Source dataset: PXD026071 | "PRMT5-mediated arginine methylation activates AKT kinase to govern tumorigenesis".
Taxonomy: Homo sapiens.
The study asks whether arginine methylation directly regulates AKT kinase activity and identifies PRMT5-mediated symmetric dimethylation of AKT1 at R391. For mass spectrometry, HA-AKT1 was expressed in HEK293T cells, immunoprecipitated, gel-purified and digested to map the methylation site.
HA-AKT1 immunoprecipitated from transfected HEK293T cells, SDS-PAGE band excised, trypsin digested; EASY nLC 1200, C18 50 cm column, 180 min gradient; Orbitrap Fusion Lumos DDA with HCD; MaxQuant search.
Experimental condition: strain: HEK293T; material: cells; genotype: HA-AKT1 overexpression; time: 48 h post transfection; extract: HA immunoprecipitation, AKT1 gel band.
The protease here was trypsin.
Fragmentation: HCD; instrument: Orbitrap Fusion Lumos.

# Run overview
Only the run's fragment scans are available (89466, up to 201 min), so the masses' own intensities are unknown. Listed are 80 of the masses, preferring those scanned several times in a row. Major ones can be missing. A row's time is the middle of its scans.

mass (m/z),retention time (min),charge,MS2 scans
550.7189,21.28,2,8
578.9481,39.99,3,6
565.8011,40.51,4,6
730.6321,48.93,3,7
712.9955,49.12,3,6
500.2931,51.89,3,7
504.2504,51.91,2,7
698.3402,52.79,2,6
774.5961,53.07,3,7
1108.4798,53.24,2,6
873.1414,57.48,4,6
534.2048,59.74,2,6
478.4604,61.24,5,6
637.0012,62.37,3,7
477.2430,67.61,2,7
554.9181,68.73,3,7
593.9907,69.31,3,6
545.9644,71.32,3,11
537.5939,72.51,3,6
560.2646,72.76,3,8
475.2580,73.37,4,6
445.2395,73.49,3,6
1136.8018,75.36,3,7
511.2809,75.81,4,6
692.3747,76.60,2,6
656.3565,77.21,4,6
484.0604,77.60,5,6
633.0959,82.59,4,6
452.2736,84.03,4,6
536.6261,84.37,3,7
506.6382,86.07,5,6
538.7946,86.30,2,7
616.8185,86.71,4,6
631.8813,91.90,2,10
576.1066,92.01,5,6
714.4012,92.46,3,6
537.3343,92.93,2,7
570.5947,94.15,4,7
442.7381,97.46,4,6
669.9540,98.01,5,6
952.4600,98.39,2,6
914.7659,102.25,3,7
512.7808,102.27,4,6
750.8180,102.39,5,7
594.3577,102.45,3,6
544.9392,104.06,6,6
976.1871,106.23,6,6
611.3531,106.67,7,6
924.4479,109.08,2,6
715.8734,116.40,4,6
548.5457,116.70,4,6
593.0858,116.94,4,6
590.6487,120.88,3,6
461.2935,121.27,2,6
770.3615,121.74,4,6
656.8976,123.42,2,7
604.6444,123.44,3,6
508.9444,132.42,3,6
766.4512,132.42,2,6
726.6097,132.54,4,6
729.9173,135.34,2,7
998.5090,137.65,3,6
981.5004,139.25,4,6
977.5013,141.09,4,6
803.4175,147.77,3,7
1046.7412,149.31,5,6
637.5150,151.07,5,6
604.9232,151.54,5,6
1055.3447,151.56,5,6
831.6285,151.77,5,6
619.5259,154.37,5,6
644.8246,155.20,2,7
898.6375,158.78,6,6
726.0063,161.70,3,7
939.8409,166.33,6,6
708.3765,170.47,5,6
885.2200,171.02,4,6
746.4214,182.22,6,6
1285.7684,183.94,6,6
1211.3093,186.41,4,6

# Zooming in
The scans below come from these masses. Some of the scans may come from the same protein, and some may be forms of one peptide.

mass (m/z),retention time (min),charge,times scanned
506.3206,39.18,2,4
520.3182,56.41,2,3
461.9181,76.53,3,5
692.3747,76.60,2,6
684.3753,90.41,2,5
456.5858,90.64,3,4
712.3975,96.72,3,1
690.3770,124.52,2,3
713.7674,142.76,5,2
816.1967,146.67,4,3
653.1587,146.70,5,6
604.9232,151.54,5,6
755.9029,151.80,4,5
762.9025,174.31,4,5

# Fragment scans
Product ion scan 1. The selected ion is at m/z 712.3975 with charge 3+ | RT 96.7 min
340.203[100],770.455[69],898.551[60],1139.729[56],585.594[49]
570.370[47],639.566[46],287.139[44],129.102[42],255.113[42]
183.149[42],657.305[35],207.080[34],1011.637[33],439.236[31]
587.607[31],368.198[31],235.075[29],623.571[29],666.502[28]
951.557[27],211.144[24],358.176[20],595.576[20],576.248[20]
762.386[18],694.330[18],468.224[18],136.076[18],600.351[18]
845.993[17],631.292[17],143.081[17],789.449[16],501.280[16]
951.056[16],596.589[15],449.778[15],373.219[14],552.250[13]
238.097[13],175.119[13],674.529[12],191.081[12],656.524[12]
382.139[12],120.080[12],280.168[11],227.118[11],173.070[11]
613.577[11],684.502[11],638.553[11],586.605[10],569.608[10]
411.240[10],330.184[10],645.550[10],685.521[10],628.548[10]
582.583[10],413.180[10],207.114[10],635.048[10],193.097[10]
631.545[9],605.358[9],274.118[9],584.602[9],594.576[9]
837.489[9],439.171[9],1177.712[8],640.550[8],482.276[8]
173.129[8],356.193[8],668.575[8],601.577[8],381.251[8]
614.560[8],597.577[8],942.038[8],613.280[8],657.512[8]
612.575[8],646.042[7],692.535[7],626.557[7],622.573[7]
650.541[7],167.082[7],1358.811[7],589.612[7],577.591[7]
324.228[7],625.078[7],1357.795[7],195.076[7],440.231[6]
Interpreted peaks: y1 = 175.119, y3 = 373.219, y4 = 501.280, y5 = 600.351, y7 = 770.455, y8 = 898.551, y8^2 = 449.778, y9 = 1011.637, y10 = 1139.729, y10^2 = 570.370, y11 = 1357.795, y13^2 = 789.449, y14^2 = 845.993, y16^2 = 951.056, b2 = 235.075, y3-NH3 = 356.193, y16-H2O^2 = 942.038, a2 = 207.080, int. PIL = 324.228, int. PILG = 381.251, int. LGYW[Dioxidation] = 552.250, int. PILGYW[Dioxidation] = 762.386, Y immonium = 136.076, y16^2 iso1 = 951.557
Interpretation: M[Oxidation]SPILGYW[Dioxidation]KIKGLVQPTR - very likely, 90%
Protein: Glutathione S-transferase class-mu 26 kDa isozyme (P08515, Schistosoma japonicum)

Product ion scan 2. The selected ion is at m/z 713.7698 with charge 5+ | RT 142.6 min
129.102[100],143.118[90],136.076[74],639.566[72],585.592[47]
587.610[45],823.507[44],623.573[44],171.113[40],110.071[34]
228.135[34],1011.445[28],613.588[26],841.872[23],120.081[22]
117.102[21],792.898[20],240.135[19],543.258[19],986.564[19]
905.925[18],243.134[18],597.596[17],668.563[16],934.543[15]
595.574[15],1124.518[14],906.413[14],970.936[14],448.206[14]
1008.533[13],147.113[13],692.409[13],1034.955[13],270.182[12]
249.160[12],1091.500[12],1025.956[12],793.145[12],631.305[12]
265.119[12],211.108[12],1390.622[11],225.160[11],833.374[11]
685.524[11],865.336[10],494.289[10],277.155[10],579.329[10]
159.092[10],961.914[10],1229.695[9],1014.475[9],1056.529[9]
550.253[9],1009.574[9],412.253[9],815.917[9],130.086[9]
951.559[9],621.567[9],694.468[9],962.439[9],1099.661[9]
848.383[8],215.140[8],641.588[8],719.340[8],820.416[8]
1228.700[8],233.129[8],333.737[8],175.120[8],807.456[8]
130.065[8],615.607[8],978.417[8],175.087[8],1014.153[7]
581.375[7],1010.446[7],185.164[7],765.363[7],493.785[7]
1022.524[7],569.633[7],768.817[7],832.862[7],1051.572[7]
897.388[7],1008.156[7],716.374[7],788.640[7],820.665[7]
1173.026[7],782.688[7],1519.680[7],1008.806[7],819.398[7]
Interpreted peaks: y1 = 147.113, y4 = 448.206, y6 = 719.340, y7 = 848.383, y8 = 1011.445, y9 = 1124.518, y10^2 = 631.305, y11 = 1390.622, y12 = 1519.680, y13^2 = 841.872, y14^2 = 905.925, y16^2 = 1034.955, y17^2 = 1091.500, y18^2 = 1173.026, y25^3 = 1056.529, b2 = 171.113, b3 = 270.182, b12^2 = 692.409, y1-H2O = 129.102, y1-NH3 = 130.086, y13-H2O^2 = 832.862, y13-NH3^2 = 833.374, y14-NH3^2 = 897.388, y15-NH3^2 = 961.914, y16-H2O^2 = 1025.956, a2 = 143.118, int. EHLY = 543.258, int. EEKY = 550.253, int. PTRLLL = 694.468, H immonium = 110.071, Y immonium = 136.076
Interpretation: GLVQPTRLLLEYLEEKYEEHLYERDEGDK - very likely, 90%
Protein: Glutathione S-transferase class-mu 26 kDa isozyme (P08515, Schistosoma japonicum)

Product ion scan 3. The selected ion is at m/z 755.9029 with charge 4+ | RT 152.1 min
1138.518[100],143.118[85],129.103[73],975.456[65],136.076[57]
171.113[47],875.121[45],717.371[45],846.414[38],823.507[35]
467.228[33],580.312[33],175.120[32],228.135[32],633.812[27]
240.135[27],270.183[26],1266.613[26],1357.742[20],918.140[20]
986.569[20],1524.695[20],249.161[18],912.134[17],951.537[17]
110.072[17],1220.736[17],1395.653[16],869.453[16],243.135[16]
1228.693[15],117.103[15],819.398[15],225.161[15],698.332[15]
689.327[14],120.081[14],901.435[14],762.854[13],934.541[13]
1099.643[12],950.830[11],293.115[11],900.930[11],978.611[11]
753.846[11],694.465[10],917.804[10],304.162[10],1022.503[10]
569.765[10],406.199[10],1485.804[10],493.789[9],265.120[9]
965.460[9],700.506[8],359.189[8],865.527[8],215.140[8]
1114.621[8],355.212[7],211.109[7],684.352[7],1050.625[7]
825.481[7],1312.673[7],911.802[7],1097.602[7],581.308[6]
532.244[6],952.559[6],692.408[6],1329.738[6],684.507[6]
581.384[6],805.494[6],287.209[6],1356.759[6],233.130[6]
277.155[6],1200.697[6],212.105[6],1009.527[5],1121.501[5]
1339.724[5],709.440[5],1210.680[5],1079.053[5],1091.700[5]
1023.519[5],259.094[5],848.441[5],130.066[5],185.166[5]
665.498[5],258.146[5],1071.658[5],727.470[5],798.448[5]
Compared with scan 2, the neutral mass is about 544.23 Da lighter. The peaks in common include scan 2's b2, b3 and b12^2. Shifted by that mass, divided by the ion's charge: that scan's y10^2 to 359.189 (y5^2 here), y12 to 975.456 (y7 here), y13^2 to 569.765 (y8^2 here), y14^2 to 633.812 (y9^2 here), y16^2 to 762.854 (y11^2 here).
Interpreted peaks: y1 = 175.120, y2 = 304.162, y3 = 467.228, y4 = 580.312, y5 = 717.371, y5^2 = 359.189, y6 = 846.414, y7 = 975.456, y8 = 1138.518, y8^2 = 569.765, y9 = 1266.613, y9^2 = 633.812, y10 = 1395.653, y10^2 = 698.332, y11 = 1524.695, y11^2 = 762.854, y12^2 = 819.398, y13^2 = 900.930, y14^2 = 965.460, y20^3 = 875.121, y21^3 = 917.804, y22^3 = 950.830, b2 = 171.113, b3 = 270.183, b8 = 865.527, b9 = 978.611, b10 = 1091.700, b11 = 1220.736, b12^2 = 692.408, y8-NH3 = 1121.501, y10-H2O^2 = 689.327, y11-H2O^2 = 753.846, a2 = 143.118, int. LE-CO = 215.140, int. VQ = 228.135, int. EK-H2O = 240.135, int. LE = 243.135, int. YL-CO = 249.161, int. EK = 258.146, int. EE = 259.094, int. EY-CO = 265.120, int. YL = 277.155, int. EY = 293.115, int. PTR = 355.212, int. LEY = 406.199, int. PTRLLL = 694.465, H immonium = 110.072, Y immonium = 136.076, y13^2 iso1 = 901.435, y21^3 iso1 = 918.140
Interpretation: GLVQPTRLLLEYLEEKYEEHLYER - near certain, 99%
Protein: Glutathione S-transferase class-mu 26 kDa isozyme (P08515, Schistosoma japonicum)

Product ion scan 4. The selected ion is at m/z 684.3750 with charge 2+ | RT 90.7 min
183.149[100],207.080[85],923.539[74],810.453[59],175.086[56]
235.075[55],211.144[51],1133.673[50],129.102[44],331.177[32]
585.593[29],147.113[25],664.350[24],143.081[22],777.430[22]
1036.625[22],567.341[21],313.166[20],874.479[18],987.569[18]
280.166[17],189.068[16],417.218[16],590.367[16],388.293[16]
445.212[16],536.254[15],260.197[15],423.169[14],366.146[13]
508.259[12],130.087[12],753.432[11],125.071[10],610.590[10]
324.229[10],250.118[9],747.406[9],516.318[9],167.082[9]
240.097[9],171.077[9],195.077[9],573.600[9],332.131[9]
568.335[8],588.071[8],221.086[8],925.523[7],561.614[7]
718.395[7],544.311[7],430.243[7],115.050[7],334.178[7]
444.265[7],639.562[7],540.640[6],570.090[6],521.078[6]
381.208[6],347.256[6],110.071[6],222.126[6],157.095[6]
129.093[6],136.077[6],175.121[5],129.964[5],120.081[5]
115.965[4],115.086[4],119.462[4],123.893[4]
Relative to scan 1, the neutral mass is about 767.44 Da lighter. Shared peaks include scan 1's b2. Shifted by that mass, divided by the ion's charge: that scan's y11 to 590.367 (y4 here), y16^2 to 567.341 (y9^2 here).
Interpreted peaks: y1 = 147.113, y2 = 260.197, y3 = 388.293, y4 = 590.367, y5 = 753.432, y6 = 810.453, y7 = 923.539, y8 = 1036.625, y9 = 1133.673, y9^2 = 567.341, b2 = 235.075, b3 = 332.131, b4 = 445.212, y1-H2O = 129.102, y1-NH3 = 130.087, b2-CH4SO = 171.077, a2 = 207.080, a4 = 417.218, int. PIL = 324.229, int. LGY = 334.178, int. GYW[Oxidation] = 423.169, int. LGYW[Oxidation] = 536.254, int. PILGY = 544.311, Y immonium = 136.077
Interpretation: M[Oxidation]SPILGYW[Oxidation]KIK - very likely, 90%
Protein: Glutathione S-transferase class-mu 26 kDa isozyme (P08515, Schistosoma japonicum)

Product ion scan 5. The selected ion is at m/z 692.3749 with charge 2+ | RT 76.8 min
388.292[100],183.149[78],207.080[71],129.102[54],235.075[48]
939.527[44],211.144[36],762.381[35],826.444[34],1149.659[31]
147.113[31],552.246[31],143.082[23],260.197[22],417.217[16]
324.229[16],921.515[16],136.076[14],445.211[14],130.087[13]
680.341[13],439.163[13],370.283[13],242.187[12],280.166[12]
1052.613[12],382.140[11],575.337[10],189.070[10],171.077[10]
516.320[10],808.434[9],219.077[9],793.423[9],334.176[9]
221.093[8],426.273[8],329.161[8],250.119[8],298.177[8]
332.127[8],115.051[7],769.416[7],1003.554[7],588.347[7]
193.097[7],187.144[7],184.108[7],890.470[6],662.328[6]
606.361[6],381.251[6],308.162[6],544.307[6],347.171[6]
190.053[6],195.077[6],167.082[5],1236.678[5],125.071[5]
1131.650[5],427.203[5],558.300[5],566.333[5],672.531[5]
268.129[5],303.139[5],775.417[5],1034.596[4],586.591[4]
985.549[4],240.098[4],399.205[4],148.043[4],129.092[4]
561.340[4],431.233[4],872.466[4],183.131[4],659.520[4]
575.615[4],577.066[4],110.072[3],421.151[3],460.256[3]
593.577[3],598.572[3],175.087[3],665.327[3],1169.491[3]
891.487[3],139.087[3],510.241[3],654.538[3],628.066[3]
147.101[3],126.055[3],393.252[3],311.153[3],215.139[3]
Relative to scan 4, the neutral mass is about 16.00 Da heavier. The peaks in common include scan 4's b2, b3, b4, y1, y2 and y3. Shifted by that mass: scan 4's y4 to 606.361, y5 to 769.416, y6 to 826.444, y7 to 939.527, y8 to 1052.613.
Interpreted peaks: y1 = 147.113, y2 = 260.197, y3 = 388.292, y4 = 606.361, y5 = 769.416, y6 = 826.444, y7 = 939.527, y8 = 1052.613, y9 = 1149.659, y9^2 = 575.337, b2 = 235.075, b3 = 332.127, b4 = 445.211, b5 = 558.300, y1-H2O = 129.102, y1-NH3 = 130.087, y2-H2O = 242.187, y3-H2O = 370.283, y4-H2O = 588.347, b2-CH4SO = 171.077, b3-CH4SO = 268.129, b4-H2O = 427.203, a2 = 207.080, a4 = 417.217, int. SPI-H2O = 280.166, int. SPI = 298.177, int. PIL = 324.229, int. LGY = 334.176, int. PILG = 381.251, int. GYW[Dioxidation] = 439.163, int. W[Dioxidation]KI = 460.256, int. LGYW[Dioxidation] = 552.246, int. PILGYW[Dioxidation] = 762.381, Y immonium = 136.076
Interpretation: M[Oxidation]SPILGYW[Dioxidation]KIK - very likely, 90%
Protein: Glutathione S-transferase class-mu 26 kDa isozyme (P08515, Schistosoma japonicum)

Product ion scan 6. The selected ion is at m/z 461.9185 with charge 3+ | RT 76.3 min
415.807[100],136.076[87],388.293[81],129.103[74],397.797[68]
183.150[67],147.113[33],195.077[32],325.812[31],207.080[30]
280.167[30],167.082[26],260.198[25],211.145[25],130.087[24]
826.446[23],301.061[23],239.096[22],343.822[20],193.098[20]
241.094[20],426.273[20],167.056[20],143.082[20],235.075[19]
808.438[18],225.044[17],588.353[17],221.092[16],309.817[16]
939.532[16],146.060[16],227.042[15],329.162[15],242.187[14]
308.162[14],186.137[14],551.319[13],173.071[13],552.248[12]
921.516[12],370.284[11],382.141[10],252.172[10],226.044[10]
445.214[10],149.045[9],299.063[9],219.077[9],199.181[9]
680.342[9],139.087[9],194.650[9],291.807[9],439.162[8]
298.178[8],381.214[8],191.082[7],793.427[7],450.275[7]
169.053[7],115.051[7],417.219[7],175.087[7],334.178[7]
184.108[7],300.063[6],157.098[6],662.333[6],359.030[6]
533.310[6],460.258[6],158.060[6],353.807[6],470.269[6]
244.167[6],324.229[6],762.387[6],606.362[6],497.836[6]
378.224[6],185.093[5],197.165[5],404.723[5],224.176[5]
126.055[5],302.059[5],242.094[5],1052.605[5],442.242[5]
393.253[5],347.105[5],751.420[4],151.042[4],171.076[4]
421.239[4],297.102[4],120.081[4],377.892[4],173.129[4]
The same neutral mass as scan 5, in a different charge state. The peaks in common include scan 5's b2, b4, y1, y2, y3, y4, y6 and y7.
Interpreted peaks: y1 = 147.113, y2 = 260.198, y3 = 388.293, y3^2 = 194.650, y4 = 606.362, y6 = 826.446, y7 = 939.532, y7^2 = 470.269, b2 = 235.075, b4 = 445.214, y1-H2O = 129.103, y1-NH3 = 130.087, y2-H2O = 242.187, y3-H2O = 370.284, y3-NH3^2 = 186.137, y4-H2O = 588.353, b2-CH4SO = 171.076, b4-CH4SO = 381.214, b6-CH4SO = 551.319, a2 = 207.080, a4 = 417.219, int. SPI-H2O = 280.167, int. SPI = 298.178, int. PIL = 324.229, int. LGY = 334.178, int. GYW[Dioxidation] = 439.162, int. W[Dioxidation]KI = 460.258, int. LGYW[Dioxidation] = 552.248, int. PILGYW[Dioxidation] = 762.387, Y immonium = 136.076
Interpretation: M[Oxidation]SPILGYW[Dioxidation]KIK - very likely, 90%
Protein: Glutathione S-transferase class-mu 26 kDa isozyme (P08515, Schistosoma japonicum)

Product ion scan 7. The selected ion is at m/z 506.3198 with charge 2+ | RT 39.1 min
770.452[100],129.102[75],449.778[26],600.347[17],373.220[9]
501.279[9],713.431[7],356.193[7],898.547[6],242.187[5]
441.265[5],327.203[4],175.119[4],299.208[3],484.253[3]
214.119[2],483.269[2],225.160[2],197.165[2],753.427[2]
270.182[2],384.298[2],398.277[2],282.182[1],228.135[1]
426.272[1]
Compared with scan 1, this peptide measures about 1123.55 Da lighter. Shared peaks include scan 1's y1, y3, y4, y5, y7, y8 and y8^2.
Interpreted peaks: y1 = 175.119, y3 = 373.220, y4 = 501.279, y5 = 600.347, y6 = 713.431, y7 = 770.452, y8 = 898.547, y8^2 = 449.778, b2 = 242.187, b3 = 299.208, y3-NH3 = 356.193, y4-H2O = 483.269, y4-NH3 = 484.253, y7-NH3 = 753.427, y8-NH3^2 = 441.265, b2-NH3 = 225.160, b3-NH3 = 282.182, int. VQ = 228.135, int. GLV = 270.182, int. KGLV = 398.277
Interpretation: IKGLVQPTR - near certain, 99%
Protein: Glutathione S-transferase class-mu 26 kDa isozyme (P08515, Schistosoma japonicum)

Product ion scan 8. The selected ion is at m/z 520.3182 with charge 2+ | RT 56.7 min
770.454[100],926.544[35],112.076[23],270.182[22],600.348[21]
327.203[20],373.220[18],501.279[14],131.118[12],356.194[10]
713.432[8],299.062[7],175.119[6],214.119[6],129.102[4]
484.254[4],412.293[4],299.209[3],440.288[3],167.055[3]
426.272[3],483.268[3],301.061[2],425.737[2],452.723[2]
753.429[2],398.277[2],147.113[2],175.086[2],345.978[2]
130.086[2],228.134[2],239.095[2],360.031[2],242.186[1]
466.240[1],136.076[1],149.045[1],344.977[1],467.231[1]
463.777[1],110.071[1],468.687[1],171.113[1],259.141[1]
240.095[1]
Relative to scan 7, this peptide measures about 28.00 Da heavier. Shared peaks include that scan's y1, y3, y4, y5, y6 and y7. Moved by the same mass, divided by the ion's charge: that scan's b2 to 270.182, b3 to 327.203, y8 to 926.544, y8^2 to 463.777.
Interpreted peaks: y1 = 175.119, y3 = 373.220, y4 = 501.279, y5 = 600.348, y6 = 713.432, y7 = 770.454, y8 = 926.544, y8^2 = 463.777, b2 = 270.182, b3 = 327.203, b4 = 440.288, y2-NH3 = 259.141, y3-NH3 = 356.194, y4-H2O = 483.268, y4-NH3 = 484.254, y7-NH3 = 753.429, a2 = 242.186, a3 = 299.209, a4 = 412.293, int. GL = 171.113, int. K[Formyl]G = 214.119, int. VQ = 228.134, int. K[Formyl]GLV = 426.272
Interpretation: IK[Formyl]GLVQPTR - very likely, 90%
Protein: Glutathione S-transferase class-mu 26 kDa isozyme (P08515, Schistosoma japonicum)

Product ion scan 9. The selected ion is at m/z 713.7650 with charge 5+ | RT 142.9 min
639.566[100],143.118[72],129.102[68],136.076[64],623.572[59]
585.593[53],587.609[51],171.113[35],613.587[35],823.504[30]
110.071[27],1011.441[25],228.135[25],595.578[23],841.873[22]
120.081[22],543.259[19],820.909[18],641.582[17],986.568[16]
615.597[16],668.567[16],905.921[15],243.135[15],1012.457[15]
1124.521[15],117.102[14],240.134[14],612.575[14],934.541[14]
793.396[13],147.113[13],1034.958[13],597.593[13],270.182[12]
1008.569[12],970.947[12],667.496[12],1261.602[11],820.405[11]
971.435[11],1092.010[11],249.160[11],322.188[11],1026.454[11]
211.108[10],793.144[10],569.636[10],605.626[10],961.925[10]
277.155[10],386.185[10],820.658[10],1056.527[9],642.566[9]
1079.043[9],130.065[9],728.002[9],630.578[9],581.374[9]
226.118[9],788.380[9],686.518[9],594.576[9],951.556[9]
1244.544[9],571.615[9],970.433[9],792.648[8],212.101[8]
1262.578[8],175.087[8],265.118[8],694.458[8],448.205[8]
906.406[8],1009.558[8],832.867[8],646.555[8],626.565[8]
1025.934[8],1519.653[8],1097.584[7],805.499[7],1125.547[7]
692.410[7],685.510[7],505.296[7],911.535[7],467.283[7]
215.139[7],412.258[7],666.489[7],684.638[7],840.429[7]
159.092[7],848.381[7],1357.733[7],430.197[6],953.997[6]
Same precursor as scan 2 and at about the same time. Shared peaks include scan 2's y7, y8, y9, y12, y13^2, y14^2, y16^2 and y25^3.
Interpreted peaks: y1 = 147.113, y4 = 448.205, y7 = 848.381, y8 = 1011.441, y9 = 1124.521, y10 = 1261.602, y12 = 1519.653, y13^2 = 841.873, y14^2 = 905.921, y15^2 = 970.433, y16^2 = 1034.958, y17^3 = 728.002, y25^3 = 1056.527, b2 = 171.113, b3 = 270.182, b12^2 = 692.410, y1-H2O = 129.102, y4-H2O = 430.197, y10-NH3 = 1244.544, y13-H2O^2 = 832.867, y15-NH3^2 = 961.925, y16-NH3^2 = 1026.454, a2 = 143.118, int. EHLY = 543.259, int. PTRLLL = 694.458, H immonium = 110.071, Y immonium = 136.076
Interpretation: GLVQPTRLLLEYLEEKYEEHLYERDEGDK - near certain, 99%
Protein: Glutathione S-transferase class-mu 26 kDa isozyme (P08515, Schistosoma japonicum)

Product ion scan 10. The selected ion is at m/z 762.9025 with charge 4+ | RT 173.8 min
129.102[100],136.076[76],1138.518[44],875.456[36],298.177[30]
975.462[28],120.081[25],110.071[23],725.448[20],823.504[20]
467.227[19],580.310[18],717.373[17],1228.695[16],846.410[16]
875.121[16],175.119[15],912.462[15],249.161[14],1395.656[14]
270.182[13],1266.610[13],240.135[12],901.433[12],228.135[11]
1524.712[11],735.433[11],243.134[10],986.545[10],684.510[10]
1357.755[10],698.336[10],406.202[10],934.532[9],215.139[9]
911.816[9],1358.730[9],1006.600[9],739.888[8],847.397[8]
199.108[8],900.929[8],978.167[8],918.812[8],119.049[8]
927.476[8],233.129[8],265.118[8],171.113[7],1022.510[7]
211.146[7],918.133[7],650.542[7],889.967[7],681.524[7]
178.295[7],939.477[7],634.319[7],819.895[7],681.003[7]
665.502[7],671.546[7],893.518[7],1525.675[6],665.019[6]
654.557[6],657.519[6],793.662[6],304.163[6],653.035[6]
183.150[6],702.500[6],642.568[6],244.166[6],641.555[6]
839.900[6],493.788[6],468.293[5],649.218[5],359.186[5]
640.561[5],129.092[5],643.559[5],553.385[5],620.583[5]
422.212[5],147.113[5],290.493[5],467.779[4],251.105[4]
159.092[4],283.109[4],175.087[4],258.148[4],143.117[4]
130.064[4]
Against scan 3, this peptide measures about 28.00 Da heavier. Recurring here: scan 3's y7, y8, y9, y10, y10^2, y11, y13^2 and y20^3. Moved by the same mass: scan 3's b2 to 199.108, b3 to 298.177, b8 to 893.518, b9 to 1006.600.
Interpreted peaks: y1 = 175.119, y2 = 304.163, y3 = 467.227, y4 = 580.310, y5 = 717.373, y5^2 = 359.186, y6 = 846.410, y7 = 975.462, y8 = 1138.518, y9 = 1266.610, y10 = 1395.656, y10^2 = 698.336, y11 = 1524.712, y13^2 = 900.929, y20^3 = 875.121, b2 = 199.108, b3 = 298.177, b8 = 893.518, b9 = 1006.600, a2 = 171.113, a3 = 270.182, int. PTRL = 468.293, H immonium = 110.071, Y immonium = 136.076, y20^3 iso1 = 875.456, y13^2 iso1 = 901.433
Interpretation: [Formyl]-GLVQPTRLLLEYLEEKYEEHLYER - likely, 75%
Protein: Glutathione S-transferase class-mu 26 kDa isozyme (P08515, Schistosoma japonicum), if the peptide is right

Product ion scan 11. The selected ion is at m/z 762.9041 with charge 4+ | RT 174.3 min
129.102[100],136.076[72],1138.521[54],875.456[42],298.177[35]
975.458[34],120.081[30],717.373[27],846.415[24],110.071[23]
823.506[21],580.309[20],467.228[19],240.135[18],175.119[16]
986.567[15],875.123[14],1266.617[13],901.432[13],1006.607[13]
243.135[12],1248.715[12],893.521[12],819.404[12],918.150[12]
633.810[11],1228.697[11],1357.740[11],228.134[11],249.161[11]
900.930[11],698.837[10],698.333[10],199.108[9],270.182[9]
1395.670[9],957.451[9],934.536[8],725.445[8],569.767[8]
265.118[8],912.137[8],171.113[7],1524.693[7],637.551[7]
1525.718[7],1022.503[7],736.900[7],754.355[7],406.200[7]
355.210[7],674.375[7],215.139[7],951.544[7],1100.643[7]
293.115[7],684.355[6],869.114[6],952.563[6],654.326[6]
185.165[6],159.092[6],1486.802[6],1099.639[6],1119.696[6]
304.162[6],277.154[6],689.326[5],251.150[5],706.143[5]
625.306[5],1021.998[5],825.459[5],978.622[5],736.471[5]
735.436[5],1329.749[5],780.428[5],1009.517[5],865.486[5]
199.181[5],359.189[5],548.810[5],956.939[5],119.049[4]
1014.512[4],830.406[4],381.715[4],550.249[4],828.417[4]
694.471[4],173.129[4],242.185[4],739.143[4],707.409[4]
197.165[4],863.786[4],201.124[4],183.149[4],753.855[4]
Relative to scan 3, this peptide measures about 28.00 Da heavier. The peaks in common include that scan's y9, y9^2, y10, y10^2, y11, y12^2, y13^2 and y20^3. Moved by the same mass: that scan's b8 to 893.521, b9 to 1006.607, b10 to 1119.696.
Interpreted peaks: y1 = 175.119, y2 = 304.162, y3 = 467.228, y4 = 580.309, y5 = 717.373, y5^2 = 359.189, y6 = 846.415, y7 = 975.458, y8 = 1138.521, y8^2 = 569.767, y9 = 1266.617, y9^2 = 633.810, y10 = 1395.670, y10^2 = 698.333, y11 = 1524.693, y12^2 = 819.404, y13^2 = 900.930, y15^2 = 1021.998, y20^3 = 875.123, b2 = 199.108, b3 = 298.177, b7 = 780.428, b8 = 893.521, b9 = 1006.607, b10 = 1119.696, y7-H2O = 957.451, y9-NH3^2 = 625.306, y10-H2O^2 = 689.326, y11-H2O^2 = 753.855, y14-NH3^2 = 956.939, b7-H2O^2 = 381.715, a2 = 171.113, a3 = 270.182, int. LE-CO = 215.139, int. VQ = 228.134, int. LE = 243.135, int. YL-CO = 249.161, int. HL = 251.150, int. EY-CO = 265.118, int. YL = 277.154, int. EY = 293.115, int. PTR = 355.210, int. LEY = 406.200, int. EEKY = 550.249, H immonium = 110.071, Y immonium = 136.076, y10^2 iso1 = 698.837, y11-H2O^2 iso1 = 754.355, y20^3 iso1 = 875.456, y13^2 iso1 = 901.432, y15^2 iso1 = 1022.503
Interpretation: [Formyl]-GLVQPTRLLLEYLEEKYEEHLYER - likely, 75%
Protein: Glutathione S-transferase class-mu 26 kDa isozyme (P08515, Schistosoma japonicum), if the peptide is right

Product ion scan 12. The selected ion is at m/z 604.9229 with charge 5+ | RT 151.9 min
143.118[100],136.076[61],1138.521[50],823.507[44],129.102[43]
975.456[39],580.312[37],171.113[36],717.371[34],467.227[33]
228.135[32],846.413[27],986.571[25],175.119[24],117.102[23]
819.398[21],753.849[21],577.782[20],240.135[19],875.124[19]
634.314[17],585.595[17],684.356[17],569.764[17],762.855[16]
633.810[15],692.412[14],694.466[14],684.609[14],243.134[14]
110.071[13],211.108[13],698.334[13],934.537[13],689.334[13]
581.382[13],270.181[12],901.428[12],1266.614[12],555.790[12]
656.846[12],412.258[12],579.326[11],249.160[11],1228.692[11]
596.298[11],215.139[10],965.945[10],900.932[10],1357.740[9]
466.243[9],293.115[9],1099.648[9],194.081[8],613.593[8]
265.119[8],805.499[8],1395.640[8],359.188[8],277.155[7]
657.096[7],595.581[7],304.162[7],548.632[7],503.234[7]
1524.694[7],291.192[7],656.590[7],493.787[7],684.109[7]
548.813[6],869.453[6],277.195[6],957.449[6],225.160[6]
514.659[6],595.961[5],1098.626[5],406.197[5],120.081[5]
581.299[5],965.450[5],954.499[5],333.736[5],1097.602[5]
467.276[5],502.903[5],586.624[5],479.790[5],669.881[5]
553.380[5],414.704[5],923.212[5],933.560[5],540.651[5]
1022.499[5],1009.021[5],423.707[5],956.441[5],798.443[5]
The same neutral mass as scan 3, at another charge and at about the same time. Shared peaks include that scan's y9^2, y10^2, y11, y11^2, y12^2, y13^2, y14^2 and y20^3.
Interpreted peaks: y1 = 175.119, y2 = 304.162, y3 = 467.227, y4 = 580.312, y5 = 717.371, y5^2 = 359.188, y6 = 846.413, y6^2 = 423.707, y7 = 975.456, y8 = 1138.521, y8^2 = 569.764, y9 = 1266.614, y9^2 = 633.810, y10^2 = 698.334, y11 = 1524.694, y11^2 = 762.855, y12^2 = 819.398, y13^2 = 900.932, y14^2 = 965.450, y20^3 = 875.124, b2 = 171.113, b3 = 270.181, b12^2 = 692.412, y6-H2O^2 = 414.704, y7-H2O = 957.449, y10-H2O^2 = 689.334, y11-H2O^2 = 753.849, y14-H2O^2 = 956.441, a2 = 143.118, int. LE-CO = 215.139, int. VQ = 228.135, int. LE = 243.134, int. YL-CO = 249.160, int. EY-CO = 265.119, int. YL = 277.155, int. EY = 293.115, int. LEY = 406.197, int. PTRLL = 581.382, int. PTRLLL = 694.466, H immonium = 110.071, Y immonium = 136.076, y9^2 iso1 = 634.314, y13^2 iso1 = 901.428, y14^2 iso1 = 965.945
Interpretation: GLVQPTRLLLEYLEEKYEEHLYER - near certain, 99%
Protein: Glutathione S-transferase class-mu 26 kDa isozyme (P08515, Schistosoma japonicum)

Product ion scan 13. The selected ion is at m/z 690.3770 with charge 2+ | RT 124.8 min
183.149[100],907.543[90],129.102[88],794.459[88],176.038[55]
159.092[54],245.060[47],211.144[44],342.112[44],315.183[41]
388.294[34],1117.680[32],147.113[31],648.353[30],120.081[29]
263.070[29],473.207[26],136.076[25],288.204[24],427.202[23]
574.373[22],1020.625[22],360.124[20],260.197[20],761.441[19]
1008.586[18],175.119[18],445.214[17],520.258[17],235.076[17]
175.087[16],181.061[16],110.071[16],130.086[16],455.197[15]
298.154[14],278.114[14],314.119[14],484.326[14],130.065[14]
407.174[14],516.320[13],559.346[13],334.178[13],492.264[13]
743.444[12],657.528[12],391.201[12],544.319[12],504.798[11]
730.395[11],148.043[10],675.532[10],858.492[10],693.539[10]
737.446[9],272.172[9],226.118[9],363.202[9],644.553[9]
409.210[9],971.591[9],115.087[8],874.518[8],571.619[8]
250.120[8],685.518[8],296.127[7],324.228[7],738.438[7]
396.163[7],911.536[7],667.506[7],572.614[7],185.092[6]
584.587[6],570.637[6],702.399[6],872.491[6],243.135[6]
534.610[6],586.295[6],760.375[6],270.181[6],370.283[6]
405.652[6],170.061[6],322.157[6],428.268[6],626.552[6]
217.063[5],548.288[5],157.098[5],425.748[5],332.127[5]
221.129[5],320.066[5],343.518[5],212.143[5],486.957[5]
Relative to scan 4, the neutral mass is about 12.00 Da heavier. Recurring here: scan 4's y1, y2 and y3.
Interpreted peaks: y1 = 147.113, y2 = 260.197, y3 = 388.294, y4 = 574.373, y5 = 737.446, y6 = 794.459, y7 = 907.543, y8 = 1020.625, y9 = 1117.680, y9^2 = 559.346, b1 = 176.038, b2 = 263.070, b3 = 360.124, b4 = 473.207, b5 = 586.295, y1-H2O = 129.102, y1-NH3 = 130.086, y3-H2O = 370.283, b2-H2O = 245.060, b3-CH4SO = 296.127, b3-H2O = 342.112, b4-CH4SO = 409.210, b4-H2O = 455.197, a1 = 148.043, a2 = 235.076, a3 = 332.127, a4 = 445.214, int. SP-CO = 157.098, int. PI-CO = 183.149, int. SP = 185.092, int. PI = 211.144, int. WK = 315.183, int. PIL = 324.228, int. LGY = 334.178, int. GYW = 407.174, int. WKI = 428.268, int. LGYW = 520.258, int. PILGY = 544.319, int. PILGYW = 730.395, Y immonium = 136.076, W immonium = 159.092
Interpretation: [Formyl]-M[Oxidation]SPILGYWKIK - very likely, 85%
Protein: Glutathione S-transferase class-mu 26 kDa isozyme (P08515, Schistosoma japonicum)

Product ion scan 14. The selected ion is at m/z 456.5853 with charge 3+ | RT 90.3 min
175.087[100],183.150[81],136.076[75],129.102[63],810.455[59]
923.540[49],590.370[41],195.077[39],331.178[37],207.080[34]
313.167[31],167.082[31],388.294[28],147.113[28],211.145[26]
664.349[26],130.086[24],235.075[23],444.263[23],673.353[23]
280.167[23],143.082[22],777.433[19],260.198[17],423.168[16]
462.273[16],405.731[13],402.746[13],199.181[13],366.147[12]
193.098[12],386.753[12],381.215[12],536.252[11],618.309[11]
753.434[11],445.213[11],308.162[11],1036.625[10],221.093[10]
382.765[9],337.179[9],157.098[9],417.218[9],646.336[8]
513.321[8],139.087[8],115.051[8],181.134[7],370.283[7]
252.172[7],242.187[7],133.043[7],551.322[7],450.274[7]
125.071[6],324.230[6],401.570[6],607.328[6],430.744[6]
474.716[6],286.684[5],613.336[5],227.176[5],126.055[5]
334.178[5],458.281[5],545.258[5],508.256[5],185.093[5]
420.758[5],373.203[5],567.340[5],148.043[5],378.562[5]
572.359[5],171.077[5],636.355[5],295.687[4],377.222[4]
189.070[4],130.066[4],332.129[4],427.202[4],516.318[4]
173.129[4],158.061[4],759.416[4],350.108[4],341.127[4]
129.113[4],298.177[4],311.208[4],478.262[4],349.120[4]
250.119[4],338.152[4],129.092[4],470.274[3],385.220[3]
Same neutral mass as scan 4, at another charge and at about the same time. Shared peaks include that scan's y2, y3, y4, y5, y6, y7, y8 and y9^2.
Interpreted peaks: y1 = 147.113, y2 = 260.198, y3 = 388.294, y4 = 590.370, y4^2 = 295.687, y5 = 753.434, y5^2 = 377.222, y6 = 810.455, y6^2 = 405.731, y7 = 923.540, y7^2 = 462.273, y8 = 1036.625, y9^2 = 567.340, y9^3 = 378.562, b2 = 235.075, b3 = 332.129, b4 = 445.213, y1-H2O = 129.102, y1-NH3 = 130.086, y2-H2O = 242.187, y3-H2O = 370.283, y4-H2O = 572.359, b2-CH4SO = 171.077, b4-CH4SO = 381.215, b4-H2O = 427.202, b6-CH4SO = 551.322, a2 = 207.080, a4 = 417.218, int. SPI-H2O = 280.167, int. SPI = 298.177, int. PIL = 324.230, int. LGY = 334.178, int. GYW[Oxidation] = 423.168, int. W[Oxidation]KI = 444.263, int. LGYW[Oxidation] = 536.252, int. YW[Oxidation]KI = 607.328, Y immonium = 136.076
Interpretation: M[Oxidation]SPILGYW[Oxidation]KIK - very likely, 90%
Protein: Glutathione S-transferase class-mu 26 kDa isozyme (P08515, Schistosoma japonicum)

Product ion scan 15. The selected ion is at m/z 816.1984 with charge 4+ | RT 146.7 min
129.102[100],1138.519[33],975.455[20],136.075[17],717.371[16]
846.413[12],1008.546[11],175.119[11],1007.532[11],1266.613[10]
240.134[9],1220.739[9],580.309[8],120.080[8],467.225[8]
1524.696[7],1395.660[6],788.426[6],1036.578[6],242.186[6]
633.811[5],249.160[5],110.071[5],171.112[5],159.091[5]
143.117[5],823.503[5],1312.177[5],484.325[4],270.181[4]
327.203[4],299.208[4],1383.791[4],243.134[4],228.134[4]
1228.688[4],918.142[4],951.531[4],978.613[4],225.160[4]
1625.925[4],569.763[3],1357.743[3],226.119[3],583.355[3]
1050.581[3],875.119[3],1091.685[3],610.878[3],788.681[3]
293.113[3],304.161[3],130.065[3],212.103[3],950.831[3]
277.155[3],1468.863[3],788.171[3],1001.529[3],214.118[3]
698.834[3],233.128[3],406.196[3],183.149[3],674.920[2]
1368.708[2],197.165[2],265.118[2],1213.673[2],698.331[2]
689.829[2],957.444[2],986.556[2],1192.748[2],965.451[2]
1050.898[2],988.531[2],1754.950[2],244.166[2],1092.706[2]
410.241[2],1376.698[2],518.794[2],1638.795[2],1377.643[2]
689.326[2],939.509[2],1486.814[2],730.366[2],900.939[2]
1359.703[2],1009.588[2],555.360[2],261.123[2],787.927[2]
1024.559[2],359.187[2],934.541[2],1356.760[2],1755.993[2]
Against scan 3, the neutral mass is about 241.18 Da heavier. Recurring here: that scan's y9, y9^2, y10, y10^2, y11, y14^2, y20^3 and y22^3.
Interpreted peaks: y1 = 175.119, y2 = 304.161, y3 = 467.225, y4 = 580.309, y5 = 717.371, y5^2 = 359.187, y6 = 846.413, y7 = 975.455, y8 = 1138.519, y8^2 = 569.763, y9 = 1266.613, y9^2 = 633.811, y10 = 1395.660, y10^2 = 698.331, y11 = 1524.696, y14^2 = 965.451, y20^2 = 1312.177, y20^3 = 875.119, y22^3 = 950.831, y23^3 = 988.531, y24^3 = 1007.532, y25^4 = 787.927, b2 = 242.186, b3 = 299.208, y7-H2O = 957.444, y10-H2O = 1377.643, y10-H2O^2 = 689.326, b2-NH3 = 225.160, int. GLV = 270.181, int. LEY = 406.196, int. TRLL = 484.325, H immonium = 110.071, Y immonium = 136.075, y10-H2O^2 iso1 = 689.829, y10^2 iso1 = 698.834, y25^4 iso1 = 788.171, y25^4 iso2 = 788.426, y25^4 iso3 = 788.681
Interpretation: IKGLVQPTRLLLEYLEEKYEEHLYER - near certain, 99%
Protein: Glutathione S-transferase class-mu 26 kDa isozyme (P08515, Schistosoma japonicum)

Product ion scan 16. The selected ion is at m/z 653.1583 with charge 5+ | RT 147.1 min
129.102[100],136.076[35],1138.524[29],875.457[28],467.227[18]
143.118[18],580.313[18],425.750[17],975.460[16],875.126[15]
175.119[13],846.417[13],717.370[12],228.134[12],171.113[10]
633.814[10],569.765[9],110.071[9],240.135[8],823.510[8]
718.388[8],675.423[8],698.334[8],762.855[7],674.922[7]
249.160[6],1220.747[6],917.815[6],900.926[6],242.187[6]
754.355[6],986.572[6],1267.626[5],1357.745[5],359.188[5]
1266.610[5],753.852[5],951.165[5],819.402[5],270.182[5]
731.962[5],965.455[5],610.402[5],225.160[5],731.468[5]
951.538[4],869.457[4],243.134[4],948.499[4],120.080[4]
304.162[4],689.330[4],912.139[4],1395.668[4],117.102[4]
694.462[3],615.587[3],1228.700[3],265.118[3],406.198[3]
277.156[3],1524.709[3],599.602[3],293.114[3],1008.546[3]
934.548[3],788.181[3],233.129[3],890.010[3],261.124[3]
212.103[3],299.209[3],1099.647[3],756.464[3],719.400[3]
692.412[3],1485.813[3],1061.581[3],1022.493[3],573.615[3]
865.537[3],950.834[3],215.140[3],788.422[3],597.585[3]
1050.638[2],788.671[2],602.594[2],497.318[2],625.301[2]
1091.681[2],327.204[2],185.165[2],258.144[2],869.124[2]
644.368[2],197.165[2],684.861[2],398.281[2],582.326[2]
Same neutral mass as scan 15, at another charge and at about the same time. The peaks in common include scan 15's y9, y9^2, y10, y10^2, y11, y14^2, y20^3 and y22^3.
Interpreted peaks: y1 = 175.119, y2 = 304.162, y3 = 467.227, y4 = 580.313, y5 = 717.370, y5^2 = 359.188, y6 = 846.417, y7 = 975.460, y8 = 1138.524, y8^2 = 569.765, y9 = 1266.610, y9^2 = 633.814, y10 = 1395.668, y10^2 = 698.334, y11 = 1524.709, y11^2 = 762.855, y12^2 = 819.402, y13^2 = 900.926, y14^2 = 965.455, y20^3 = 875.126, y21^3 = 917.815, y22^3 = 950.834, b2 = 242.187, b3 = 299.209, b9^2 = 497.318, b11^2 = 610.402, b13^2 = 731.468, y9-NH3^2 = 625.301, y10-H2O^2 = 689.330, y11-H2O^2 = 753.852, b2-NH3 = 225.160, int. GL-CO = 143.118, int. GL = 171.113, int. LE-CO = 215.140, int. VQ = 228.134, int. EK-H2O = 240.135, int. LE = 243.134, int. YL-CO = 249.160, int. EK = 258.144, int. EY-CO = 265.118, int. GLV = 270.182, int. YL = 277.156, int. EY = 293.114, int. KGLV = 398.281, int. LEY = 406.198, int. PTRLLL = 694.462, H immonium = 110.071, Y immonium = 136.076, y11-H2O^2 iso1 = 754.355, y20^3 iso1 = 875.457, y22^3 iso1 = 951.165
Interpretation: IKGLVQPTRLLLEYLEEKYEEHLYER - near certain, 99%
Protein: Glutathione S-transferase class-mu 26 kDa isozyme (P08515, Schistosoma japonicum)

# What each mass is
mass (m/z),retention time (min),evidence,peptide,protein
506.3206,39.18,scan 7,IKGLVQPTR,Glutathione S-transferase class-mu 26 kDa isozyme (P08515)
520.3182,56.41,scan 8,IK[Formyl]GLVQPTR,Glutathione S-transferase class-mu 26 kDa isozyme (P08515)
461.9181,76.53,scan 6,M[Oxidation]SPILGYW[Dioxidation]KIK,Glutathione S-transferase class-mu 26 kDa isozyme (P08515)
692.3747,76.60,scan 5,M[Oxidation]SPILGYW[Dioxidation]KIK,Glutathione S-transferase class-mu 26 kDa isozyme (P08515)
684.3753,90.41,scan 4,M[Oxidation]SPILGYW[Oxidation]KIK,Glutathione S-transferase class-mu 26 kDa isozyme (P08515)
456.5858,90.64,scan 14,M[Oxidation]SPILGYW[Oxidation]KIK,Glutathione S-transferase class-mu 26 kDa isozyme (P08515)
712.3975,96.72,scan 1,M[Oxidation]SPILGYW[Dioxidation]KIKGLVQPTR,Glutathione S-transferase class-mu 26 kDa isozyme (P08515)
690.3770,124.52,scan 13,[Formyl]-M[Oxidation]SPILGYWKIK,Glutathione S-transferase class-mu 26 kDa isozyme (P08515)
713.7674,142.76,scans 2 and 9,GLVQPTRLLLEYLEEKYEEHLYERDEGDK,Glutathione S-transferase class-mu 26 kDa isozyme (P08515)
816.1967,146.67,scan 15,IKGLVQPTRLLLEYLEEKYEEHLYER,Glutathione S-transferase class-mu 26 kDa isozyme (P08515)
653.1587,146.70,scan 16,IKGLVQPTRLLLEYLEEKYEEHLYER,Glutathione S-transferase class-mu 26 kDa isozyme (P08515)
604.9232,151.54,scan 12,GLVQPTRLLLEYLEEKYEEHLYER,Glutathione S-transferase class-mu 26 kDa isozyme (P08515)
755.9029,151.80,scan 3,GLVQPTRLLLEYLEEKYEEHLYER,Glutathione S-transferase class-mu 26 kDa isozyme (P08515)
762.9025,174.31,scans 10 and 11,[Formyl]-GLVQPTRLLLEYLEEKYEEHLYER (uncertain),"Glutathione S-transferase class-mu 26 kDa isozyme (P08515), if the peptide is right"

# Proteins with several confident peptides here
- Scans 1, 2, 3, 4, 5, 6, 7, 8, 9, 12, 13, 14, 15 and 16: 6 peptides of Glutathione S-transferase class-mu 26 kDa isozyme (P08515, Schistosoma japonicum). These scans cover residues 1-40 of its 218 residues. Scans 10 and 11 may belong here too.